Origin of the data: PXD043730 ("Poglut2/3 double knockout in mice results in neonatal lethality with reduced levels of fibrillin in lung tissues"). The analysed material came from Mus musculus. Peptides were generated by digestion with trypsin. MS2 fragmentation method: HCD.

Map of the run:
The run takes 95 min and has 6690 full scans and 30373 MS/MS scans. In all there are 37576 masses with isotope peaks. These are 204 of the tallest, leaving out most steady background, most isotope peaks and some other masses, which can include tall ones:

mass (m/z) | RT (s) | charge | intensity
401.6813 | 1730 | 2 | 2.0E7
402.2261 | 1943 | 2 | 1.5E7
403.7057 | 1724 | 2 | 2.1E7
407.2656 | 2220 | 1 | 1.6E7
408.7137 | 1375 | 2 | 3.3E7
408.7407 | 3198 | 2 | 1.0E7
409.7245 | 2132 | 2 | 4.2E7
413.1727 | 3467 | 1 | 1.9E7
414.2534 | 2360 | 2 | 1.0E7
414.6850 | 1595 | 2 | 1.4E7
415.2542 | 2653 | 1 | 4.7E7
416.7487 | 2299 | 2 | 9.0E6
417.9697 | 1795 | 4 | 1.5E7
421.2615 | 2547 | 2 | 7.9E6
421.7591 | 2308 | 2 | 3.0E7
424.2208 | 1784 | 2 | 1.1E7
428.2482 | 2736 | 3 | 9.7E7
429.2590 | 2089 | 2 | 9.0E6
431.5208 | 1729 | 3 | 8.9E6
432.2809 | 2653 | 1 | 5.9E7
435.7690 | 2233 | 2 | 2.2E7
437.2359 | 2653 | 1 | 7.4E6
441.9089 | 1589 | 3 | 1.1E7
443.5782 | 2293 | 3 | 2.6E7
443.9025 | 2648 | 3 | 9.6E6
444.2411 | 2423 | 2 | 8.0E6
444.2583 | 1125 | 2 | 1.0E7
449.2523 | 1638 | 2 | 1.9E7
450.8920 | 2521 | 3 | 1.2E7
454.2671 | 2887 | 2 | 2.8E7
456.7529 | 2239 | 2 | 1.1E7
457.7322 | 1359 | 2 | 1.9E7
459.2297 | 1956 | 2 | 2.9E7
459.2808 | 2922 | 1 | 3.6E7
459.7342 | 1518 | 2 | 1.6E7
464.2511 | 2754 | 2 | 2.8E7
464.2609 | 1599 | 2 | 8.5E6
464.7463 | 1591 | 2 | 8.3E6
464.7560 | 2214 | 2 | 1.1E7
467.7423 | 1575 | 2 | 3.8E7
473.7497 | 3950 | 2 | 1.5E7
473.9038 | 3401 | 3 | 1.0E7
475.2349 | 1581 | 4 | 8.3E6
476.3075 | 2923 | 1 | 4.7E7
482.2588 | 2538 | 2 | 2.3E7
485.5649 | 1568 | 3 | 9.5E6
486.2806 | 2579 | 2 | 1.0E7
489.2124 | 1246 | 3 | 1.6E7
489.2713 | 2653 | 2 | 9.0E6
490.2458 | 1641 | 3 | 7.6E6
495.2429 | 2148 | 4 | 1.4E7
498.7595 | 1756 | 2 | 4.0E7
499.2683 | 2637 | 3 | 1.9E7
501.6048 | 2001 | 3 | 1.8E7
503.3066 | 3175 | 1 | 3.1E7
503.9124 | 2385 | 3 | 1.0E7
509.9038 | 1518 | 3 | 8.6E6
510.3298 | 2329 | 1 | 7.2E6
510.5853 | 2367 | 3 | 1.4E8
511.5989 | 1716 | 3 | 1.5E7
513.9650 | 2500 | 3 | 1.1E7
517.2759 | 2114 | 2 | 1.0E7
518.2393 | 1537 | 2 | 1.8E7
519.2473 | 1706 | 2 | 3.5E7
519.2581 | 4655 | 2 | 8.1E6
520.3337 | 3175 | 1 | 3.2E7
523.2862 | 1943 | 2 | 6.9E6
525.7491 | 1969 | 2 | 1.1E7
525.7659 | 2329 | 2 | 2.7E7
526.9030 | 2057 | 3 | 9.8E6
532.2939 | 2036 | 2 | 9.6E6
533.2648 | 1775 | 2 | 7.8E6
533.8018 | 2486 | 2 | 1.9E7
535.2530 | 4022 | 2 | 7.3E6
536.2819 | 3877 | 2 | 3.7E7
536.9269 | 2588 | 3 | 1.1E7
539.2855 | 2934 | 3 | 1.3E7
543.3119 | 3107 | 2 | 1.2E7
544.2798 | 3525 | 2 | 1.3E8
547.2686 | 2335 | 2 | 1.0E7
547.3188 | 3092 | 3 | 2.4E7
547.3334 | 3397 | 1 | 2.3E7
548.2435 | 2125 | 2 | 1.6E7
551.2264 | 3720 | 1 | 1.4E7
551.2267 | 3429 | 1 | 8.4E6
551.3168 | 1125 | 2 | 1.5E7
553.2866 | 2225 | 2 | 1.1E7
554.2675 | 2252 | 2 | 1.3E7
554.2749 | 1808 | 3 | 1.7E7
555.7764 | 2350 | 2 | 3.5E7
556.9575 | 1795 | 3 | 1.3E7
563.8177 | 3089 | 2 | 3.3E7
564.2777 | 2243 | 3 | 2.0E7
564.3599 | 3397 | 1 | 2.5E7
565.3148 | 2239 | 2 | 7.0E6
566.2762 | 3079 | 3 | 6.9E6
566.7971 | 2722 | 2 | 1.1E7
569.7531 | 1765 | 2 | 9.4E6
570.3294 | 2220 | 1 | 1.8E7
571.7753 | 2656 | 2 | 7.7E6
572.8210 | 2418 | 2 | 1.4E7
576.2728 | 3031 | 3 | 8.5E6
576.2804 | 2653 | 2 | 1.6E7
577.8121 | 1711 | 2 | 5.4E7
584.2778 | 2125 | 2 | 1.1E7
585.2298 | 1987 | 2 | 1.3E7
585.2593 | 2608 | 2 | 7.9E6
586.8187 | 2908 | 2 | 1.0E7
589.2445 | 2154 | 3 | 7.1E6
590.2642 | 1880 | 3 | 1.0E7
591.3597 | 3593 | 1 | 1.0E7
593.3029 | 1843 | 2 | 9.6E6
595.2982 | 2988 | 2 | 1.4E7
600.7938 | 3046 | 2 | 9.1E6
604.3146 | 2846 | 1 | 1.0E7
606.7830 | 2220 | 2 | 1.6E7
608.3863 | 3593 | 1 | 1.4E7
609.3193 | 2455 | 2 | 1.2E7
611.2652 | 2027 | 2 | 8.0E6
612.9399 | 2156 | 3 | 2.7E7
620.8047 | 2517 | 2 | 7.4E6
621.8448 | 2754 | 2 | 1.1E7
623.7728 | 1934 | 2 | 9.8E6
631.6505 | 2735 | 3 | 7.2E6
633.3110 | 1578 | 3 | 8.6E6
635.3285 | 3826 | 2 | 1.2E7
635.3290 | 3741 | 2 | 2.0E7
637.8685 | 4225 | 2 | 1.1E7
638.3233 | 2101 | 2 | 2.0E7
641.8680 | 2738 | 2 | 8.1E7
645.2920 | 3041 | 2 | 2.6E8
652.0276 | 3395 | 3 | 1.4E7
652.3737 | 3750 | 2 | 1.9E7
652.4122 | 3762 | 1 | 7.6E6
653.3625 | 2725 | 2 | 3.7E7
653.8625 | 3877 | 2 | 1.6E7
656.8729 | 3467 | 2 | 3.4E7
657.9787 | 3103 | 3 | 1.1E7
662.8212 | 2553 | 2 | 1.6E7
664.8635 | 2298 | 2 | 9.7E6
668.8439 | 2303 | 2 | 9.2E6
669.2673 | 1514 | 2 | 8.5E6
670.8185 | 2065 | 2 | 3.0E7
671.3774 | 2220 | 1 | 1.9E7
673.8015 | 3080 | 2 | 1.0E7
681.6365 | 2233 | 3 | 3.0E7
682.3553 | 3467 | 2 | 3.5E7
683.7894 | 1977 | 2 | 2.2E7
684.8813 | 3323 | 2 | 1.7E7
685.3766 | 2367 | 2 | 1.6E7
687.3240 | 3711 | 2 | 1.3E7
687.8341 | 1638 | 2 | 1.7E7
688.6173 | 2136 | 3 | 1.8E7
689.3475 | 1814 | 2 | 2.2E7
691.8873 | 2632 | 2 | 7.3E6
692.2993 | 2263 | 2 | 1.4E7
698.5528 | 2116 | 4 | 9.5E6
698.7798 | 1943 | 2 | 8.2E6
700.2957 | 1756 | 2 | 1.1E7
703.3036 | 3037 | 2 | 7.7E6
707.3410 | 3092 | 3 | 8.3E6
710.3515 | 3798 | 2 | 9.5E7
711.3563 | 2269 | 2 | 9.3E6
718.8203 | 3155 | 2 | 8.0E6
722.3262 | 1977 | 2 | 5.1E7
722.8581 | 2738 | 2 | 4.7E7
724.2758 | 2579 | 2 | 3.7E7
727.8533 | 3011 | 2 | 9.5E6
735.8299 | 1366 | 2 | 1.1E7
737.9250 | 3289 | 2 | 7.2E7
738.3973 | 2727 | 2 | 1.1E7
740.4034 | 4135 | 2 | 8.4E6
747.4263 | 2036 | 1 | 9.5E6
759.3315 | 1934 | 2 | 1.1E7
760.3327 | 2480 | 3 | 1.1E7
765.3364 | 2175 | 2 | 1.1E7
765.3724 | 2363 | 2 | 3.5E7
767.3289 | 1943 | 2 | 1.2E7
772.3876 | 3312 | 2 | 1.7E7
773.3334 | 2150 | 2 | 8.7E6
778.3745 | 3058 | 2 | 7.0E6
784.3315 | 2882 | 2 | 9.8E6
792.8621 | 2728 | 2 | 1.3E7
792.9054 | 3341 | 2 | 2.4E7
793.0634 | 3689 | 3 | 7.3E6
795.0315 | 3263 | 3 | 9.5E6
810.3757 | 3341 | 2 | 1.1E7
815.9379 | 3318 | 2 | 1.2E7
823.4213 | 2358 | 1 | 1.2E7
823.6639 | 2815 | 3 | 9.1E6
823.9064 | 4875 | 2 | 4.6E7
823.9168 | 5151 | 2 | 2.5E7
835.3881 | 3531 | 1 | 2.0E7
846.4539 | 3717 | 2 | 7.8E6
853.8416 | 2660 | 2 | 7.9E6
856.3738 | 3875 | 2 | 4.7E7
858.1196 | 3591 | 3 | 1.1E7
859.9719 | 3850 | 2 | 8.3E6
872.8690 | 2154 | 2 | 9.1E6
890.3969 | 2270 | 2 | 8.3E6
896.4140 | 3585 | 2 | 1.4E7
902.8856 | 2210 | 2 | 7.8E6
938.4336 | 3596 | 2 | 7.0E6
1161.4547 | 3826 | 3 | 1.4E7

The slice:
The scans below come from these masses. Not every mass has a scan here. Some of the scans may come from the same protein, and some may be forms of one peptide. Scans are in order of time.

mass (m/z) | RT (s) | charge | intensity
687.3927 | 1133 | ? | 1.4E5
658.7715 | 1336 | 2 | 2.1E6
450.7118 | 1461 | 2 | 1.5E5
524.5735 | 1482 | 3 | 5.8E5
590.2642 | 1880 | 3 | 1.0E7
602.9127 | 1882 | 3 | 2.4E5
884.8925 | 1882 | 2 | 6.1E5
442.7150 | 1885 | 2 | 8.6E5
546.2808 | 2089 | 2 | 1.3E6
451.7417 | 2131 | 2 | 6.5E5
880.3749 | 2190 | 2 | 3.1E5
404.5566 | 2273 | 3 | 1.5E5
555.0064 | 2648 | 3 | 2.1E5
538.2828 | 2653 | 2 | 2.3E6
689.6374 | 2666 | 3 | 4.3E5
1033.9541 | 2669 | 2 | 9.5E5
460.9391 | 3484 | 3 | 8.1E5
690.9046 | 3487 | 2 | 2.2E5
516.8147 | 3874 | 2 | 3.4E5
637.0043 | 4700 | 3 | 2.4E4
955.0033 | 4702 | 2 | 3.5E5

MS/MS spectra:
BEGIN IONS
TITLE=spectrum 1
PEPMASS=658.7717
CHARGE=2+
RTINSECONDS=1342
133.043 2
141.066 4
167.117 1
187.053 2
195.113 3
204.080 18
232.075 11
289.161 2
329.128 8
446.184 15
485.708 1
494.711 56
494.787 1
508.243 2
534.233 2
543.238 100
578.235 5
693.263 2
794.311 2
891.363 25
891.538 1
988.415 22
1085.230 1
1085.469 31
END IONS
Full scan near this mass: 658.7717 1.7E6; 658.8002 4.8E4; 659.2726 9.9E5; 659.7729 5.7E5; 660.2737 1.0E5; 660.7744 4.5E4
Fragment annotation: 289.161 -> y3; 578.235 -> y5; 693.263 -> y6; 794.311 -> y7; 891.363 -> y8; 446.184 -> y8²⁺; 988.415 -> y9; 494.711 -> y9²⁺; 1085.469 -> y10; 543.238 -> y10²⁺; 232.075 -> b2; 329.128 -> b3; 485.708 -> y9-H2O²⁺; 534.233 -> y10-H2O²⁺; 133.043 -> a1; 204.080 -> a2; 167.117 -> int PP-CO; 195.113 -> int PP; 508.243 -> int PPPTD
Top candidate: C(cam)APPPTDC(cam)EGGR
P(correct): 99%
Next best: -
Protein: Serine protease HTRA1 (Htra1, Q9R118)

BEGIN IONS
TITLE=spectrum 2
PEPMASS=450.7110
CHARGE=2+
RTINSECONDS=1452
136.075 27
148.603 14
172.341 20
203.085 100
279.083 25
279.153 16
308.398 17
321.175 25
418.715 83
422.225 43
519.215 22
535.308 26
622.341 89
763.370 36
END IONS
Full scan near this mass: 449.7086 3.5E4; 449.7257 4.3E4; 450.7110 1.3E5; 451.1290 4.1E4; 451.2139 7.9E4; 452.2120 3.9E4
Fragment annotation: 321.175 -> y3; 422.225 -> y4; 535.308 -> y5; 622.341 -> y6; 279.083 -> b2; 418.715 -> parent-CH4SO²⁺
Top candidate: MM(ox)SLTSSK
P(correct): 50%
Next best: M(ox)MSLTSSK (prob. 45%)
Protein: Serine protease HTRA1 (Htra1, Q9R118)

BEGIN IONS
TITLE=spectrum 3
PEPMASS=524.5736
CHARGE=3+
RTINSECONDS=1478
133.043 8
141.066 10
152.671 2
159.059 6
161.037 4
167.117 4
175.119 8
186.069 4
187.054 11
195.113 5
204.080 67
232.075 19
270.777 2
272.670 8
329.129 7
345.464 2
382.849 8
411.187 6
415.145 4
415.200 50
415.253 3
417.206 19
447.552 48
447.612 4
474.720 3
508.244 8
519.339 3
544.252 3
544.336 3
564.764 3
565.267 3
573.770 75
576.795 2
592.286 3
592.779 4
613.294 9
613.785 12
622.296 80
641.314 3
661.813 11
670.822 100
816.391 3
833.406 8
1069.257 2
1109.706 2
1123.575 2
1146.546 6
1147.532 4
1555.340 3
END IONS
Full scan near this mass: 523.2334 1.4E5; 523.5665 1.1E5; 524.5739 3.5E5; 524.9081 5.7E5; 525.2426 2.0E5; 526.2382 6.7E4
Against scan 1, the neutral mass is about 255.17 Da heavier. Shared peaks include scan 1's b2 and b3. Shifted by that mass, divided by the ion's charge: that scan's y3 to 544.336 (y5 here), y5 to 833.406 (y7 here), y8²⁺ to 573.770 (y10²⁺ here), y9²⁺ to 622.296 (y11²⁺ here), y10²⁺ to 670.822 (y12²⁺ here).
Fragment annotation: 175.119 -> y1; 544.336 -> y5; 272.670 -> y5²⁺; 833.406 -> y7; 417.206 -> y7²⁺; 474.720 -> y8²⁺; 573.770 -> y10²⁺; 622.296 -> y11²⁺; 415.200 -> y11³⁺; 670.822 -> y12²⁺; 447.552 -> y12³⁺; 232.075 -> b2; 329.129 -> b3; 564.764 -> y10-H2O²⁺; 613.294 -> y11-H2O²⁺; 613.785 -> y11-NH3²⁺; 661.813 -> y12-H2O²⁺; 133.043 -> a1; 204.080 -> a2; 167.117 -> int PP-CO; 195.113 -> int PP; 411.187 -> int PPTD; 508.244 -> int PPPTD; 565.267 -> y10-H2O²⁺ isotope
Top candidate: C(cam)APPPTDC(cam)EGGRVR
P(correct): 99%
Next best: -
Protein: Serine protease HTRA1 (Htra1, Q9R118)

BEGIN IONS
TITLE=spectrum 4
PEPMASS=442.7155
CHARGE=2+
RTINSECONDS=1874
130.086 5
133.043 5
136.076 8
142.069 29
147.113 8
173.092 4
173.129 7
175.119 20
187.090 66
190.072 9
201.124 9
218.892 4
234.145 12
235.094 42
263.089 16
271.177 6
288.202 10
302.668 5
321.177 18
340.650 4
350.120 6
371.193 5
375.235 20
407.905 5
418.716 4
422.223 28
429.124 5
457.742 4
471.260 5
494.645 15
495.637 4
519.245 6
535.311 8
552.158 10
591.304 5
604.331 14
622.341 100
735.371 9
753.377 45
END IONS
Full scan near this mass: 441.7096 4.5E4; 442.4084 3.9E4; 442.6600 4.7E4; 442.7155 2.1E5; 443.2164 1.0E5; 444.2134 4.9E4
Fragment annotation: 147.113 -> y1; 234.145 -> y2; 321.177 -> y3; 422.223 -> y4; 535.311 -> y5; 622.341 -> y6; 753.377 -> y7; 263.089 -> b2; 350.120 -> b3; 130.086 -> y1-NH3; 604.331 -> y6-H2O; 302.668 -> y6-H2O²⁺; 735.371 -> y7-H2O; 235.094 -> a2; 173.129 -> int SL-CO; 201.124 -> int SL
Top candidate: MMSLTSSK
P(correct): 99%
Next best: -
Protein: Serine protease HTRA1 (Htra1, Q9R118)

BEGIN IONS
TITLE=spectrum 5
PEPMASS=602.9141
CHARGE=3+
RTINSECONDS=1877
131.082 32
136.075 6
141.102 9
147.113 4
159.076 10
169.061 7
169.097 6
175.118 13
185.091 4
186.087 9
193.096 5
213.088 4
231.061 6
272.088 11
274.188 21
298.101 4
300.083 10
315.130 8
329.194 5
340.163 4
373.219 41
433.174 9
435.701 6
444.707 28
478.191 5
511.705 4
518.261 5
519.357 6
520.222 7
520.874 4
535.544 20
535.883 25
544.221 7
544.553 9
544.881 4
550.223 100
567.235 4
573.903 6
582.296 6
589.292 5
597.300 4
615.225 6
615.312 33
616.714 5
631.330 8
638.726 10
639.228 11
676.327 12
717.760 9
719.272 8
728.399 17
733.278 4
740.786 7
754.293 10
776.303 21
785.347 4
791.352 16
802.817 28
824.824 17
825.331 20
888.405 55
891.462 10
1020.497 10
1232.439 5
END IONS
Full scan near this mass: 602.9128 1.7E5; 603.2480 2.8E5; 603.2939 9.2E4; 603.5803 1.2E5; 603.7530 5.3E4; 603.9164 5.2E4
Fragment annotation: 175.118 -> y1; 373.219 -> y3; 785.347 -> y6; 740.786 -> y12²⁺; 776.303 -> y13²⁺; 824.824 -> y14²⁺; 550.223 -> y14³⁺; 573.903 -> y15³⁺; 159.076 -> b2; 717.760 -> b13²⁺; 131.082 -> a2; 825.331 -> y14²⁺ isotope
Top candidate: SAPAATVC(cam)PEHC(cam)DPTR with a calcium ion in place of two protons (+37.947 Da); the site is not settled
P(correct): 40%
Next best: -
Protein: Serine protease HTRA1 (Htra1, Q9R118), if the peptide is right

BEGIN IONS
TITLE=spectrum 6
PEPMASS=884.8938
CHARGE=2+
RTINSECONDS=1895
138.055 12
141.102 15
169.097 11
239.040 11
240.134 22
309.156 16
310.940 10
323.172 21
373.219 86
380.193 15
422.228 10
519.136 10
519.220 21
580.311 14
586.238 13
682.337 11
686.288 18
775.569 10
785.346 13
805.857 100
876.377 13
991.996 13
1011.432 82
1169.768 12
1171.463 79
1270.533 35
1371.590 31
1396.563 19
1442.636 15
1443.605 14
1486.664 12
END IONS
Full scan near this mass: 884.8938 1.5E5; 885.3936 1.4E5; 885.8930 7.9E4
Fragment annotation: 373.219 -> y3; 785.346 -> y6; 1011.432 -> y8; 1171.463 -> y9; 586.238 -> y9²⁺; 1270.533 -> y10; 1371.590 -> y11; 686.288 -> y11²⁺; 1442.636 -> y12; 805.857 -> y14²⁺; 1396.563 -> b13; 309.156 -> b4-H2O; 380.193 -> b5-H2O; 580.311 -> b7-H2O; 876.377 -> parent-NH3²⁺; 141.102 -> int AP-CO; 169.097 -> int AP; 240.134 -> int APA
Top candidate: SAPAATVC(cam)PEHC(cam)DPTR
P(correct): 99%
Next best: -
Protein: Serine protease HTRA1 (Htra1, Q9R118)

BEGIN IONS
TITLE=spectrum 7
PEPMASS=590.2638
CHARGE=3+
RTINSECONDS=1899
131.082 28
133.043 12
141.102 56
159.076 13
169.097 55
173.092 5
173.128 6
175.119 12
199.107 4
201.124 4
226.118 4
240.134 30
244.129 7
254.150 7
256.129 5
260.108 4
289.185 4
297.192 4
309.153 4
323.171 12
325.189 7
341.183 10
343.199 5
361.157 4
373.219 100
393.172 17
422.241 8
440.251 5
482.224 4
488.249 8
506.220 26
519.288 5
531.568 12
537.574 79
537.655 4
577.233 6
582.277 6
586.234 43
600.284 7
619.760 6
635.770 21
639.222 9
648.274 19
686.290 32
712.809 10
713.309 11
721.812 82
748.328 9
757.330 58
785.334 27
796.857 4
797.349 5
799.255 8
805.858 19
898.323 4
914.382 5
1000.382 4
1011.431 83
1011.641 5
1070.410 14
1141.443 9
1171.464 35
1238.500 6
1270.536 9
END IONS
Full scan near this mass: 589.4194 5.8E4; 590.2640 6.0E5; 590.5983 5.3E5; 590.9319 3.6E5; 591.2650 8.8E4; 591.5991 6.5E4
The same neutral mass as scan 6, in a different charge state and at about the same time. Recurring here: scan 6's y3, y6, y8, y9, y9²⁺, y10, y11²⁺ and y14²⁺.
Fragment annotation: 175.119 -> y1; 373.219 -> y3; 488.249 -> y4; 648.274 -> y5; 785.334 -> y6; 393.172 -> y6²⁺; 914.382 -> y7; 1011.431 -> y8; 506.220 -> y8²⁺; 1171.464 -> y9; 586.234 -> y9²⁺; 1270.536 -> y10; 635.770 -> y10²⁺; 686.290 -> y11²⁺; 721.812 -> y12²⁺; 757.330 -> y13²⁺; 805.858 -> y14²⁺; 537.574 -> y14³⁺; 159.076 -> b2; 256.129 -> b3; 577.233 -> y9-H2O²⁺; 712.809 -> y12-H2O²⁺; 748.328 -> y13-H2O²⁺; 796.857 -> y14-H2O²⁺; 797.349 -> y14-NH3²⁺; 309.153 -> b4-H2O; 131.082 -> a2; 141.102 -> int AP-CO; 169.097 -> int AP; 173.092 -> int AT; 173.128 -> int TV-CO; 199.107 -> int PT; 201.124 -> int TV; 226.118 -> int AAT-H2O; 240.134 -> int APA; 244.129 -> int AAT; 260.108 -> int VC(cam); 341.183 -> int PAAT; 343.199 -> int AATV; 361.157 -> int TVC(cam); 440.251 -> int PAATV; 600.284 -> int PAATVC(cam); 639.222 -> int PEHC(cam)D; 133.043 -> imm(C(cam)); 713.309 -> y12-H2O²⁺ isotope
Top candidate: SAPAATVC(cam)PEHC(cam)DPTR
P(correct): 99%
Next best: -
Protein: Serine protease HTRA1 (Htra1, Q9R118)

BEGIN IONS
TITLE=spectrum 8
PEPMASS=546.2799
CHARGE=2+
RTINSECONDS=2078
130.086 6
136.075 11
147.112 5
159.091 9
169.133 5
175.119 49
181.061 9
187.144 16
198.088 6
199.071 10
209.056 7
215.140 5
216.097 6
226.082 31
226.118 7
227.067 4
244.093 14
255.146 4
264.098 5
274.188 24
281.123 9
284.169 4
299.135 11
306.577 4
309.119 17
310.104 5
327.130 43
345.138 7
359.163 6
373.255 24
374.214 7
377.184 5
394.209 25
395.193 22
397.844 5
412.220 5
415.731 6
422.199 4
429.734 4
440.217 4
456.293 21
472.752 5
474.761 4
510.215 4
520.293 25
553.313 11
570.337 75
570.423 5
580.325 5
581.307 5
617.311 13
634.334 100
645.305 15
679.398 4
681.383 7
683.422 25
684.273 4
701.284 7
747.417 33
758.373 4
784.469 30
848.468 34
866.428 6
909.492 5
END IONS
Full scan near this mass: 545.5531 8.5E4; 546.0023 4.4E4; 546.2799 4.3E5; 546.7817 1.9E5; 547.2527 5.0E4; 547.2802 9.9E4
Fragment annotation: 175.119 -> y1; 274.188 -> y2; 373.255 -> y3; 520.293 -> y4; 634.334 -> y5; 747.417 -> y6; 374.214 -> y6²⁺; 848.468 -> y7; 244.093 -> b2; 345.138 -> b3; 456.293 -> y4-CH4SO; 570.337 -> y5-CH4SO; 617.311 -> y5-NH3; 683.422 -> y6-CH4SO; 784.469 -> y7-CH4SO; 415.731 -> y7-H2O²⁺; 472.752 -> y8-H2O²⁺; 226.082 -> b2-H2O; 227.067 -> b2-NH3; 327.130 -> b3-H2O; 440.217 -> b4-H2O; 216.097 -> a2; 187.144 -> int TL-CO; 215.140 -> int TL
Top candidate: ENTLNM(ox)VVR
P(correct): 99%
Next best: -
Protein: Serine protease HTRA1 (Htra1, Q9R118)

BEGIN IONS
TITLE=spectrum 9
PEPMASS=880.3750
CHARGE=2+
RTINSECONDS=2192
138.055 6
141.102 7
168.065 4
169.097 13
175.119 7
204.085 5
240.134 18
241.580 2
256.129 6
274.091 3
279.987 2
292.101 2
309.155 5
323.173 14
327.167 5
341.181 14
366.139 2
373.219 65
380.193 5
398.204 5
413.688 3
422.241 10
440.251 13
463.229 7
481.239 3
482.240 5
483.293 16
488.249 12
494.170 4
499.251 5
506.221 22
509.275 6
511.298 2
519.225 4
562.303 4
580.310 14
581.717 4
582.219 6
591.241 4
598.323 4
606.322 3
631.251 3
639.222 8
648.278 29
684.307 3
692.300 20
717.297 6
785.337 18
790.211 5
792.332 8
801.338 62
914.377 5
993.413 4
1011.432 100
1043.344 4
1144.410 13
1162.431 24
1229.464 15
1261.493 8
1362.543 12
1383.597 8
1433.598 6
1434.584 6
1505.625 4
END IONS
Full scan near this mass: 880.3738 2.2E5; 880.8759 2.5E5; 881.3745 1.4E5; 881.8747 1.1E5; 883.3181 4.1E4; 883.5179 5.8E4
Against scan 7, this peptide measures about 9.03 Da lighter. Recurring here: scan 7's y1, y3, y4, y5, y6, y7, y8 and y8²⁺. Shifted by that mass, divided by the ion's charge: scan 7's y9 to 1162.431, y9²⁺ to 581.717, y10 to 1261.493, y10²⁺ to 631.251, y12²⁺ to 717.297.
Fragment annotation: 175.119 -> y1; 373.219 -> y3; 488.249 -> y4; 648.278 -> y5; 785.337 -> y6; 914.377 -> y7; 1011.432 -> y8; 506.221 -> y8²⁺; 1162.431 -> y9; 581.717 -> y9²⁺; 1261.493 -> y10; 631.251 -> y10²⁺; 1362.543 -> y11; 717.297 -> y12²⁺; 801.338 -> y14²⁺; 256.129 -> b3; 327.167 -> b4; 398.204 -> b5; 499.251 -> b6; 598.323 -> b7; 993.413 -> y8-H2O; 1144.410 -> y9-H2O; 792.332 -> y14-H2O²⁺; 309.155 -> b4-H2O; 380.193 -> b5-H2O; 481.239 -> b6-H2O; 580.310 -> b7-H2O; 141.102 -> int AP-CO; 169.097 -> int AP; 240.134 -> int APA; 341.181 -> int PAAT; 440.251 -> int PAATV; 591.241 -> int PAATVC(triox); 639.222 -> int PEHC(cam)D
Top candidate: SAPAATVC(triox)PEHC(cam)DPTR
P(correct): 90%
Next best: -
Protein: Serine protease HTRA1 (Htra1, Q9R118)

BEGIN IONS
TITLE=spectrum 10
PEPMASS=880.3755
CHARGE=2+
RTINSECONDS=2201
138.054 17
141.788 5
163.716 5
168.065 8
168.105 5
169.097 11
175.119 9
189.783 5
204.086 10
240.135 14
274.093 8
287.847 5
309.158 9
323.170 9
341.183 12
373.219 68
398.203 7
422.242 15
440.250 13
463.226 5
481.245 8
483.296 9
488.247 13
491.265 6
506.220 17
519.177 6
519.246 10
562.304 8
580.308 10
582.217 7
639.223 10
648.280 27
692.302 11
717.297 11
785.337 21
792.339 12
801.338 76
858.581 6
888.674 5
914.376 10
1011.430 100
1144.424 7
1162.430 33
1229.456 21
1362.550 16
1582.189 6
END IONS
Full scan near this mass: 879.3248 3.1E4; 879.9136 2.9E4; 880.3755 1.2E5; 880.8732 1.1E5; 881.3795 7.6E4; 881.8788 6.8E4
Same precursor as scan 9 and at about the same time. Shared peaks include that scan's y6, y7, y8, y8²⁺, y9, y11, y12²⁺ and y14²⁺.
Fragment annotation: 175.119 -> y1; 373.219 -> y3; 488.247 -> y4; 648.280 -> y5; 785.337 -> y6; 914.376 -> y7; 1011.430 -> y8; 506.220 -> y8²⁺; 1162.430 -> y9; 1362.550 -> y11; 717.297 -> y12²⁺; 801.338 -> y14²⁺; 398.203 -> b5; 1144.424 -> y9-H2O; 792.339 -> y14-H2O²⁺; 309.158 -> b4-H2O; 481.245 -> b6-H2O; 580.308 -> b7-H2O; 169.097 -> int AP; 240.135 -> int APA; 341.183 -> int PAAT; 440.250 -> int PAATV; 639.223 -> int PEHC(cam)D
Top candidate: SAPAATVC(triox)PEHC(cam)DPTR
P(correct): 90%
Next best: -
Protein: Serine protease HTRA1 (Htra1, Q9R118)

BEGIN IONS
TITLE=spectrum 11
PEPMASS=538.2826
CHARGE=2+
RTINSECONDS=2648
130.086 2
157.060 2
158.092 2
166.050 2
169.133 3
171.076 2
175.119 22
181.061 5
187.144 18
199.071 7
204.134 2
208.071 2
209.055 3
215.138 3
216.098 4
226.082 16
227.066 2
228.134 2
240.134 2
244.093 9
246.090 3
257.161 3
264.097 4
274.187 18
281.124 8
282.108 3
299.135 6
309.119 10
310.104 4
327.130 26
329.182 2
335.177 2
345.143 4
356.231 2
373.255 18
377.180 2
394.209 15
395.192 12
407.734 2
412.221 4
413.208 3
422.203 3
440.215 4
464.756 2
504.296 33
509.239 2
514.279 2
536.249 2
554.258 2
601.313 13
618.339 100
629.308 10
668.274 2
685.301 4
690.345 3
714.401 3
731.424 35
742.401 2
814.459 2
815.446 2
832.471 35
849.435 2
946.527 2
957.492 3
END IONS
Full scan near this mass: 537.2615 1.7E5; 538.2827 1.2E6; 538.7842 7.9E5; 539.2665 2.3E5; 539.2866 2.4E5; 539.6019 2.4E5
Relative to scan 8, the neutral mass is about 15.99 Da lighter. The peaks in common include scan 8's b2, b3, y1, y2 and y3. Shifted by that mass: that scan's y4 to 504.296, y5 to 618.339, y6 to 731.424, y7 to 832.471.
Fragment annotation: 175.119 -> y1; 274.187 -> y2; 373.255 -> y3; 504.296 -> y4; 618.339 -> y5; 731.424 -> y6; 832.471 -> y7; 244.093 -> b2; 345.143 -> b3; 158.092 -> y1-NH3; 257.161 -> y2-NH3; 356.231 -> y3-NH3; 601.313 -> y5-NH3; 714.401 -> y6-NH3; 814.459 -> y7-H2O; 815.446 -> y7-NH3; 407.734 -> y7-H2O²⁺; 464.756 -> y8-H2O²⁺; 226.082 -> b2-H2O; 227.066 -> b2-NH3; 327.130 -> b3-H2O; 440.215 -> b4-H2O; 554.258 -> b5-H2O; 685.301 -> b6-H2O; 216.098 -> a2; 187.144 -> int TL-CO; 215.138 -> int TL; 228.134 -> int LN; 246.090 -> int NM; 329.182 -> int NTL
Top candidate: ENTLNMVVR
P(correct): 99%
Next best: -
Protein: Serine protease HTRA1 (Htra1, Q9R118)

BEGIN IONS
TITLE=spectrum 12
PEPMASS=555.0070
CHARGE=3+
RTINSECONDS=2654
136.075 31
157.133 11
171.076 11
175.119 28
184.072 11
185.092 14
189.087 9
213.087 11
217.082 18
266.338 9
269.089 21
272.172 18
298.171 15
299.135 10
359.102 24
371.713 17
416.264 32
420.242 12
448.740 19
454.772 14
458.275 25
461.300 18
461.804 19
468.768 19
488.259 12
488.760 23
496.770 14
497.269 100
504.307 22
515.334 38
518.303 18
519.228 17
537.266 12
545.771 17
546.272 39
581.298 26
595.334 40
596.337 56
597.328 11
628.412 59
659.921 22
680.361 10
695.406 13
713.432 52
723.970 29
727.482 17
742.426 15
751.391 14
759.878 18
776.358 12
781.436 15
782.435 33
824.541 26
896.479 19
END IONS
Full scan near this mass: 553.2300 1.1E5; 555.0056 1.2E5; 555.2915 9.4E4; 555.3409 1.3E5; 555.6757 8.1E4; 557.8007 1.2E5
Fragment annotation: 175.119 -> y1; 416.264 -> y3; 515.334 -> y4; 628.412 -> y5; 727.482 -> y6; 824.541 -> y7; 461.300 -> y8²⁺; 659.921 -> y11²⁺; 723.970 -> y12²⁺; 217.082 -> b2; 742.426 -> b6; 371.713 -> b6²⁺; 420.242 -> b7²⁺; 468.768 -> b8²⁺; 518.303 -> b9²⁺; 597.328 -> b5-NH3; 189.087 -> a2; 461.804 -> y8²⁺ isotope
Top candidate: SEKLRQPPVIVLQR
P(correct): 99%
Next best: -
Protein: Serine protease HTRA1 (Htra1, Q9R118)

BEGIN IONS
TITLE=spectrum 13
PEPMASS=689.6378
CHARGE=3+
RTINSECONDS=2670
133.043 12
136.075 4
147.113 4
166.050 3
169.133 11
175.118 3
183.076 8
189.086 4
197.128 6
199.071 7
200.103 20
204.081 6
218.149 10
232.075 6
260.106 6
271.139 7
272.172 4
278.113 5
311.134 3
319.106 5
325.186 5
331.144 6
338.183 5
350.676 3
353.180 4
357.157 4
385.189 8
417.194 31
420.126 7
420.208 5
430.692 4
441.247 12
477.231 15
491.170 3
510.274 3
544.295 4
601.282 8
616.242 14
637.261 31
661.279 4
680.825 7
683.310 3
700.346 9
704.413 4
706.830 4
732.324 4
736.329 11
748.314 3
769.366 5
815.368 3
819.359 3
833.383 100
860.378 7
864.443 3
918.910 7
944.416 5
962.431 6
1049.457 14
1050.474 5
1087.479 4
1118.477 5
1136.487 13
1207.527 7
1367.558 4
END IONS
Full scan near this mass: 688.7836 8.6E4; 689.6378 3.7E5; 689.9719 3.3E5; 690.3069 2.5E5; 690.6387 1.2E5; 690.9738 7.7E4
Fragment annotation: 147.113 -> y1; 218.149 -> y2; 420.208 -> y4; 477.231 -> y5; 637.261 -> y6; 736.329 -> y7; 833.383 -> y8; 417.194 -> y8²⁺; 962.431 -> y9; 1049.457 -> y10; 1136.487 -> y11; 1207.527 -> y12; 1367.558 -> y13; 200.103 -> b2; 271.139 -> b3; 441.247 -> b5; 601.282 -> b6; 700.346 -> b7; 860.378 -> b8; 815.368 -> y8-H2O; 944.416 -> y9-H2O; 1118.477 -> y11-H2O; 183.076 -> b2-NH3; 311.134 -> b4-NH3; 683.310 -> b7-NH3; 169.133 -> int PV-CO; 197.128 -> int PV; 204.081 -> int C(cam)A-CO; 232.075 -> int C(cam)A; 260.106 -> int C(cam)V; 319.106 -> int C(cam)AS; 331.144 -> int GLC(cam); 357.157 -> int PVC(cam); 616.242 -> int PVC(cam)GSD; 133.043 -> imm(C(cam))
Top candidate: AQAGLC(cam)VC(cam)ASSEPVC(cam)GSDAK
P(correct): 99%
Next best: -
Protein: Serine protease HTRA1 (Htra1, Q9R118)

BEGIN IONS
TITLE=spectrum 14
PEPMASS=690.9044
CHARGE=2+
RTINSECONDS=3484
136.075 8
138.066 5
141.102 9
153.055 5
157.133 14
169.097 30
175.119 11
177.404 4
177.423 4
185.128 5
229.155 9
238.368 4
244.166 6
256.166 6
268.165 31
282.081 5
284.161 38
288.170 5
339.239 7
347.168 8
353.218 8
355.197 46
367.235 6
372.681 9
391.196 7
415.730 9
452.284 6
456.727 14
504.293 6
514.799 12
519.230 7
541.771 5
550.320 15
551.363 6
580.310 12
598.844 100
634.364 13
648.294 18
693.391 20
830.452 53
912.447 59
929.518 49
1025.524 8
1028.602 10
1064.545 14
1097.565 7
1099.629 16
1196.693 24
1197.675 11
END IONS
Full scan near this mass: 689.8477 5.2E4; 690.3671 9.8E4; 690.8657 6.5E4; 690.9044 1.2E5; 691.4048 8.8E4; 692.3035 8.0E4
Fragment annotation: 175.119 -> y1; 580.310 -> y4; 693.391 -> y5; 830.452 -> y6; 415.730 -> y6²⁺; 929.518 -> y7; 1028.602 -> y8; 514.799 -> y8²⁺; 1099.629 -> y9; 550.320 -> y9²⁺; 1196.693 -> y10; 598.844 -> y10²⁺; 634.364 -> y11²⁺; 185.128 -> b2; 353.218 -> b4; 452.284 -> b5; 551.363 -> b6; 157.133 -> a2; 141.102 -> int AP-CO; 169.097 -> int AP; 268.165 -> int PAV; 367.235 -> int PAVV; 504.293 -> int PAVVH; 136.075 -> imm(Y)
Top candidate: IAPAVVHIELYR
P(correct): 99%
Next best: -
Protein: Serine protease HTRA1 (Htra1, Q9R118)

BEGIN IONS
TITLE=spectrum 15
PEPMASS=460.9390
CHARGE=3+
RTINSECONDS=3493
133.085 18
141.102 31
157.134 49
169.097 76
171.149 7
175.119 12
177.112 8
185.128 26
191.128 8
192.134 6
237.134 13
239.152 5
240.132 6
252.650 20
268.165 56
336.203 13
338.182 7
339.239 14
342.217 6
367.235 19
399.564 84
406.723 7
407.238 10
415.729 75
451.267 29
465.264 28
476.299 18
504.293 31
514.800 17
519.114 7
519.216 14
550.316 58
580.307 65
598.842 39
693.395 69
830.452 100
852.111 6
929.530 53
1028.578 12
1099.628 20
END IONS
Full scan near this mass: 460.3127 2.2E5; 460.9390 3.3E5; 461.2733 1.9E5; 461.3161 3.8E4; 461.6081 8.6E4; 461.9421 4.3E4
The same neutral mass as scan 14, at another charge and at about the same time. Shared peaks include that scan's y5, y6, y6²⁺, y7, y8²⁺, y9, y9²⁺ and y10²⁺.
Fragment annotation: 175.119 -> y1; 338.182 -> y2; 451.267 -> y3; 580.307 -> y4; 693.395 -> y5; 830.452 -> y6; 415.729 -> y6²⁺; 929.530 -> y7; 465.264 -> y7²⁺; 1028.578 -> y8; 514.800 -> y8²⁺; 1099.628 -> y9; 550.316 -> y9²⁺; 598.842 -> y10²⁺; 399.564 -> y10³⁺; 185.128 -> b2; 406.723 -> y6-H2O²⁺; 157.134 -> a2; 141.102 -> int AP-CO; 169.097 -> int AP; 237.134 -> int VH; 240.132 -> int APA; 268.165 -> int PAV; 336.203 -> int VVH; 367.235 -> int PAVV; 407.238 -> int AVVH; 504.293 -> int PAVVH
Top candidate: IAPAVVHIELYR
P(correct): 99%
Next best: -
Protein: Serine protease HTRA1 (Htra1, Q9R118)

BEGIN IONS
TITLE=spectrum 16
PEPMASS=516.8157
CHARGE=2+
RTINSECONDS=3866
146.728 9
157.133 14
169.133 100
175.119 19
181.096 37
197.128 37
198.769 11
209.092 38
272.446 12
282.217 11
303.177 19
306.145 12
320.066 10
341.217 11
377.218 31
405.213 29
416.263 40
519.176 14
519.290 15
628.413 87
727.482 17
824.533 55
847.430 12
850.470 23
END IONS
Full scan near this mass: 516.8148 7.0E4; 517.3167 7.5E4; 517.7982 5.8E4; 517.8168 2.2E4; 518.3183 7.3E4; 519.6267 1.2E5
Compared with scan 12, the neutral mass is about 630.38 Da lighter. Recurring here: scan 12's y1, y3, y5, y6 and y7.
Fragment annotation: 175.119 -> y1; 303.177 -> y2; 416.263 -> y3; 628.413 -> y5; 727.482 -> y6; 824.533 -> y7; 209.092 -> b2; 306.145 -> b3; 405.213 -> b4; 181.096 -> a2; 377.218 -> a4; 169.133 -> int PV-CO; 197.128 -> int PV; 341.217 -> int VLQ
Top candidate: (pyro)-QPPVIVLQR
P(correct): 99%
Next best: -
Protein: Serine protease HTRA1 (Htra1, Q9R118)

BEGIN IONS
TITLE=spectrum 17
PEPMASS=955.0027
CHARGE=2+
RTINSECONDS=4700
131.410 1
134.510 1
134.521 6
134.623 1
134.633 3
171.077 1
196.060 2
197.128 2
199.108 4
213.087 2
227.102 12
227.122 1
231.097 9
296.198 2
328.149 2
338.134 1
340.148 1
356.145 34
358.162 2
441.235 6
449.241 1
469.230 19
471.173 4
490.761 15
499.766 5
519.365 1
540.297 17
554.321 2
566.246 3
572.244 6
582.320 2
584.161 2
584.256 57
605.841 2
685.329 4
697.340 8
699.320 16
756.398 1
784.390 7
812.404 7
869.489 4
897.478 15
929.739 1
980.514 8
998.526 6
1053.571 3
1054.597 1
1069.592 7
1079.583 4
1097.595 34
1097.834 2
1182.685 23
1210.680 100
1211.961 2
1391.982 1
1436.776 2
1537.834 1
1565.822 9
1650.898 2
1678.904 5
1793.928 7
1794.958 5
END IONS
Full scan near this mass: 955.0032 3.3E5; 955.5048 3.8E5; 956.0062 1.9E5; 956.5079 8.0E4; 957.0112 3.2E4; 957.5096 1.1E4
Fragment annotation: 231.097 -> y2; 699.320 -> y6; 812.404 -> y7; 572.244 -> b5; 685.329 -> b6; 784.390 -> b7; 897.478 -> b8; 449.241 -> b8²⁺; 998.526 -> b9; 499.766 -> b9²⁺; 1097.595 -> b10; 1210.680 -> b11; 605.841 -> b11²⁺; 1436.776 -> b13; 1565.822 -> b14; 1678.904 -> b15; 1793.928 -> b16; 213.087 -> y2-H2O; 584.256 -> y5-H2O; 980.514 -> b9-H2O; 490.761 -> b9-H2O²⁺; 1079.583 -> b10-H2O; 540.297 -> b10-H2O²⁺; 756.398 -> a7; 869.489 -> a8; 1182.685 -> a11; 1650.898 -> a15; 199.108 -> int PE-CO; 227.102 -> int PE; 338.134 -> int PEE-H2O; 340.148 -> int EDI-H2O; 356.145 -> int PEE; 358.162 -> int EDI; 469.230 -> int IPEE
Top candidate: RGNEDIVITVIPEEIDP
P(correct): 99%
Next best: -
Protein: Serine protease HTRA1 (Htra1, Q9R118)

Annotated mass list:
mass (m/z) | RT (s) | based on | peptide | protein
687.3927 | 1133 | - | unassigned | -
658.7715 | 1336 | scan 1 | C(cam)APPPTDC(cam)EGGR | Htra1
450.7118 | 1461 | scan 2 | MM(ox)SLTSSK (site uncertain) | Htra1
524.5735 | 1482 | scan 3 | C(cam)APPPTDC(cam)EGGRVR | Htra1
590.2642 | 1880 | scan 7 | SAPAATVC(cam)PEHC(cam)DPTR | Htra1
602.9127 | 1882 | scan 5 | SAPAATVC(cam)PEHC(cam)DPTR, carrying a calcium ion in place of two protons (+37.947 Da) at an undetermined site (only a guess) | Htra1, if the peptide is right
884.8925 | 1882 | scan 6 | SAPAATVC(cam)PEHC(cam)DPTR | Htra1
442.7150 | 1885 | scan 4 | MMSLTSSK | Htra1
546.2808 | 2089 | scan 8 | ENTLNM(ox)VVR | Htra1
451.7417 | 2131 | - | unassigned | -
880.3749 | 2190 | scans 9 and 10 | SAPAATVC(triox)PEHC(cam)DPTR | Htra1
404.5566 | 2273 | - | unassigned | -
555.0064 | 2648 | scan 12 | SEKLRQPPVIVLQR | Htra1
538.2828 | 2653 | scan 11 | ENTLNMVVR | Htra1
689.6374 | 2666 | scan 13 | AQAGLC(cam)VC(cam)ASSEPVC(cam)GSDAK | Htra1
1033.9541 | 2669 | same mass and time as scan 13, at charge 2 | AQAGLC(cam)VC(cam)ASSEPVC(cam)GSDAK | Htra1
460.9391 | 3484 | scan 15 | IAPAVVHIELYR | Htra1
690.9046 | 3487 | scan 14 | IAPAVVHIELYR | Htra1
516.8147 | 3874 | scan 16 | (pyro)-QPPVIVLQR | Htra1
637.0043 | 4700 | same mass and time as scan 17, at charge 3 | RGNEDIVITVIPEEIDP | Htra1
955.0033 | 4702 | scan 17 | RGNEDIVITVIPEEIDP | Htra1

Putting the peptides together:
- Scans 1, 2, 3, 4, 6, 7, 8, 9, 10, 11, 12, 13, 14, 15, 16 and 17: 10 peptides of Serine protease HTRA1 (Htra1, Q9R118). These scans cover residues 30-59, 105-124, 139-152, 179-190, 387-394 and 455-480 of its 480 residues. Scan 5 may belong here too.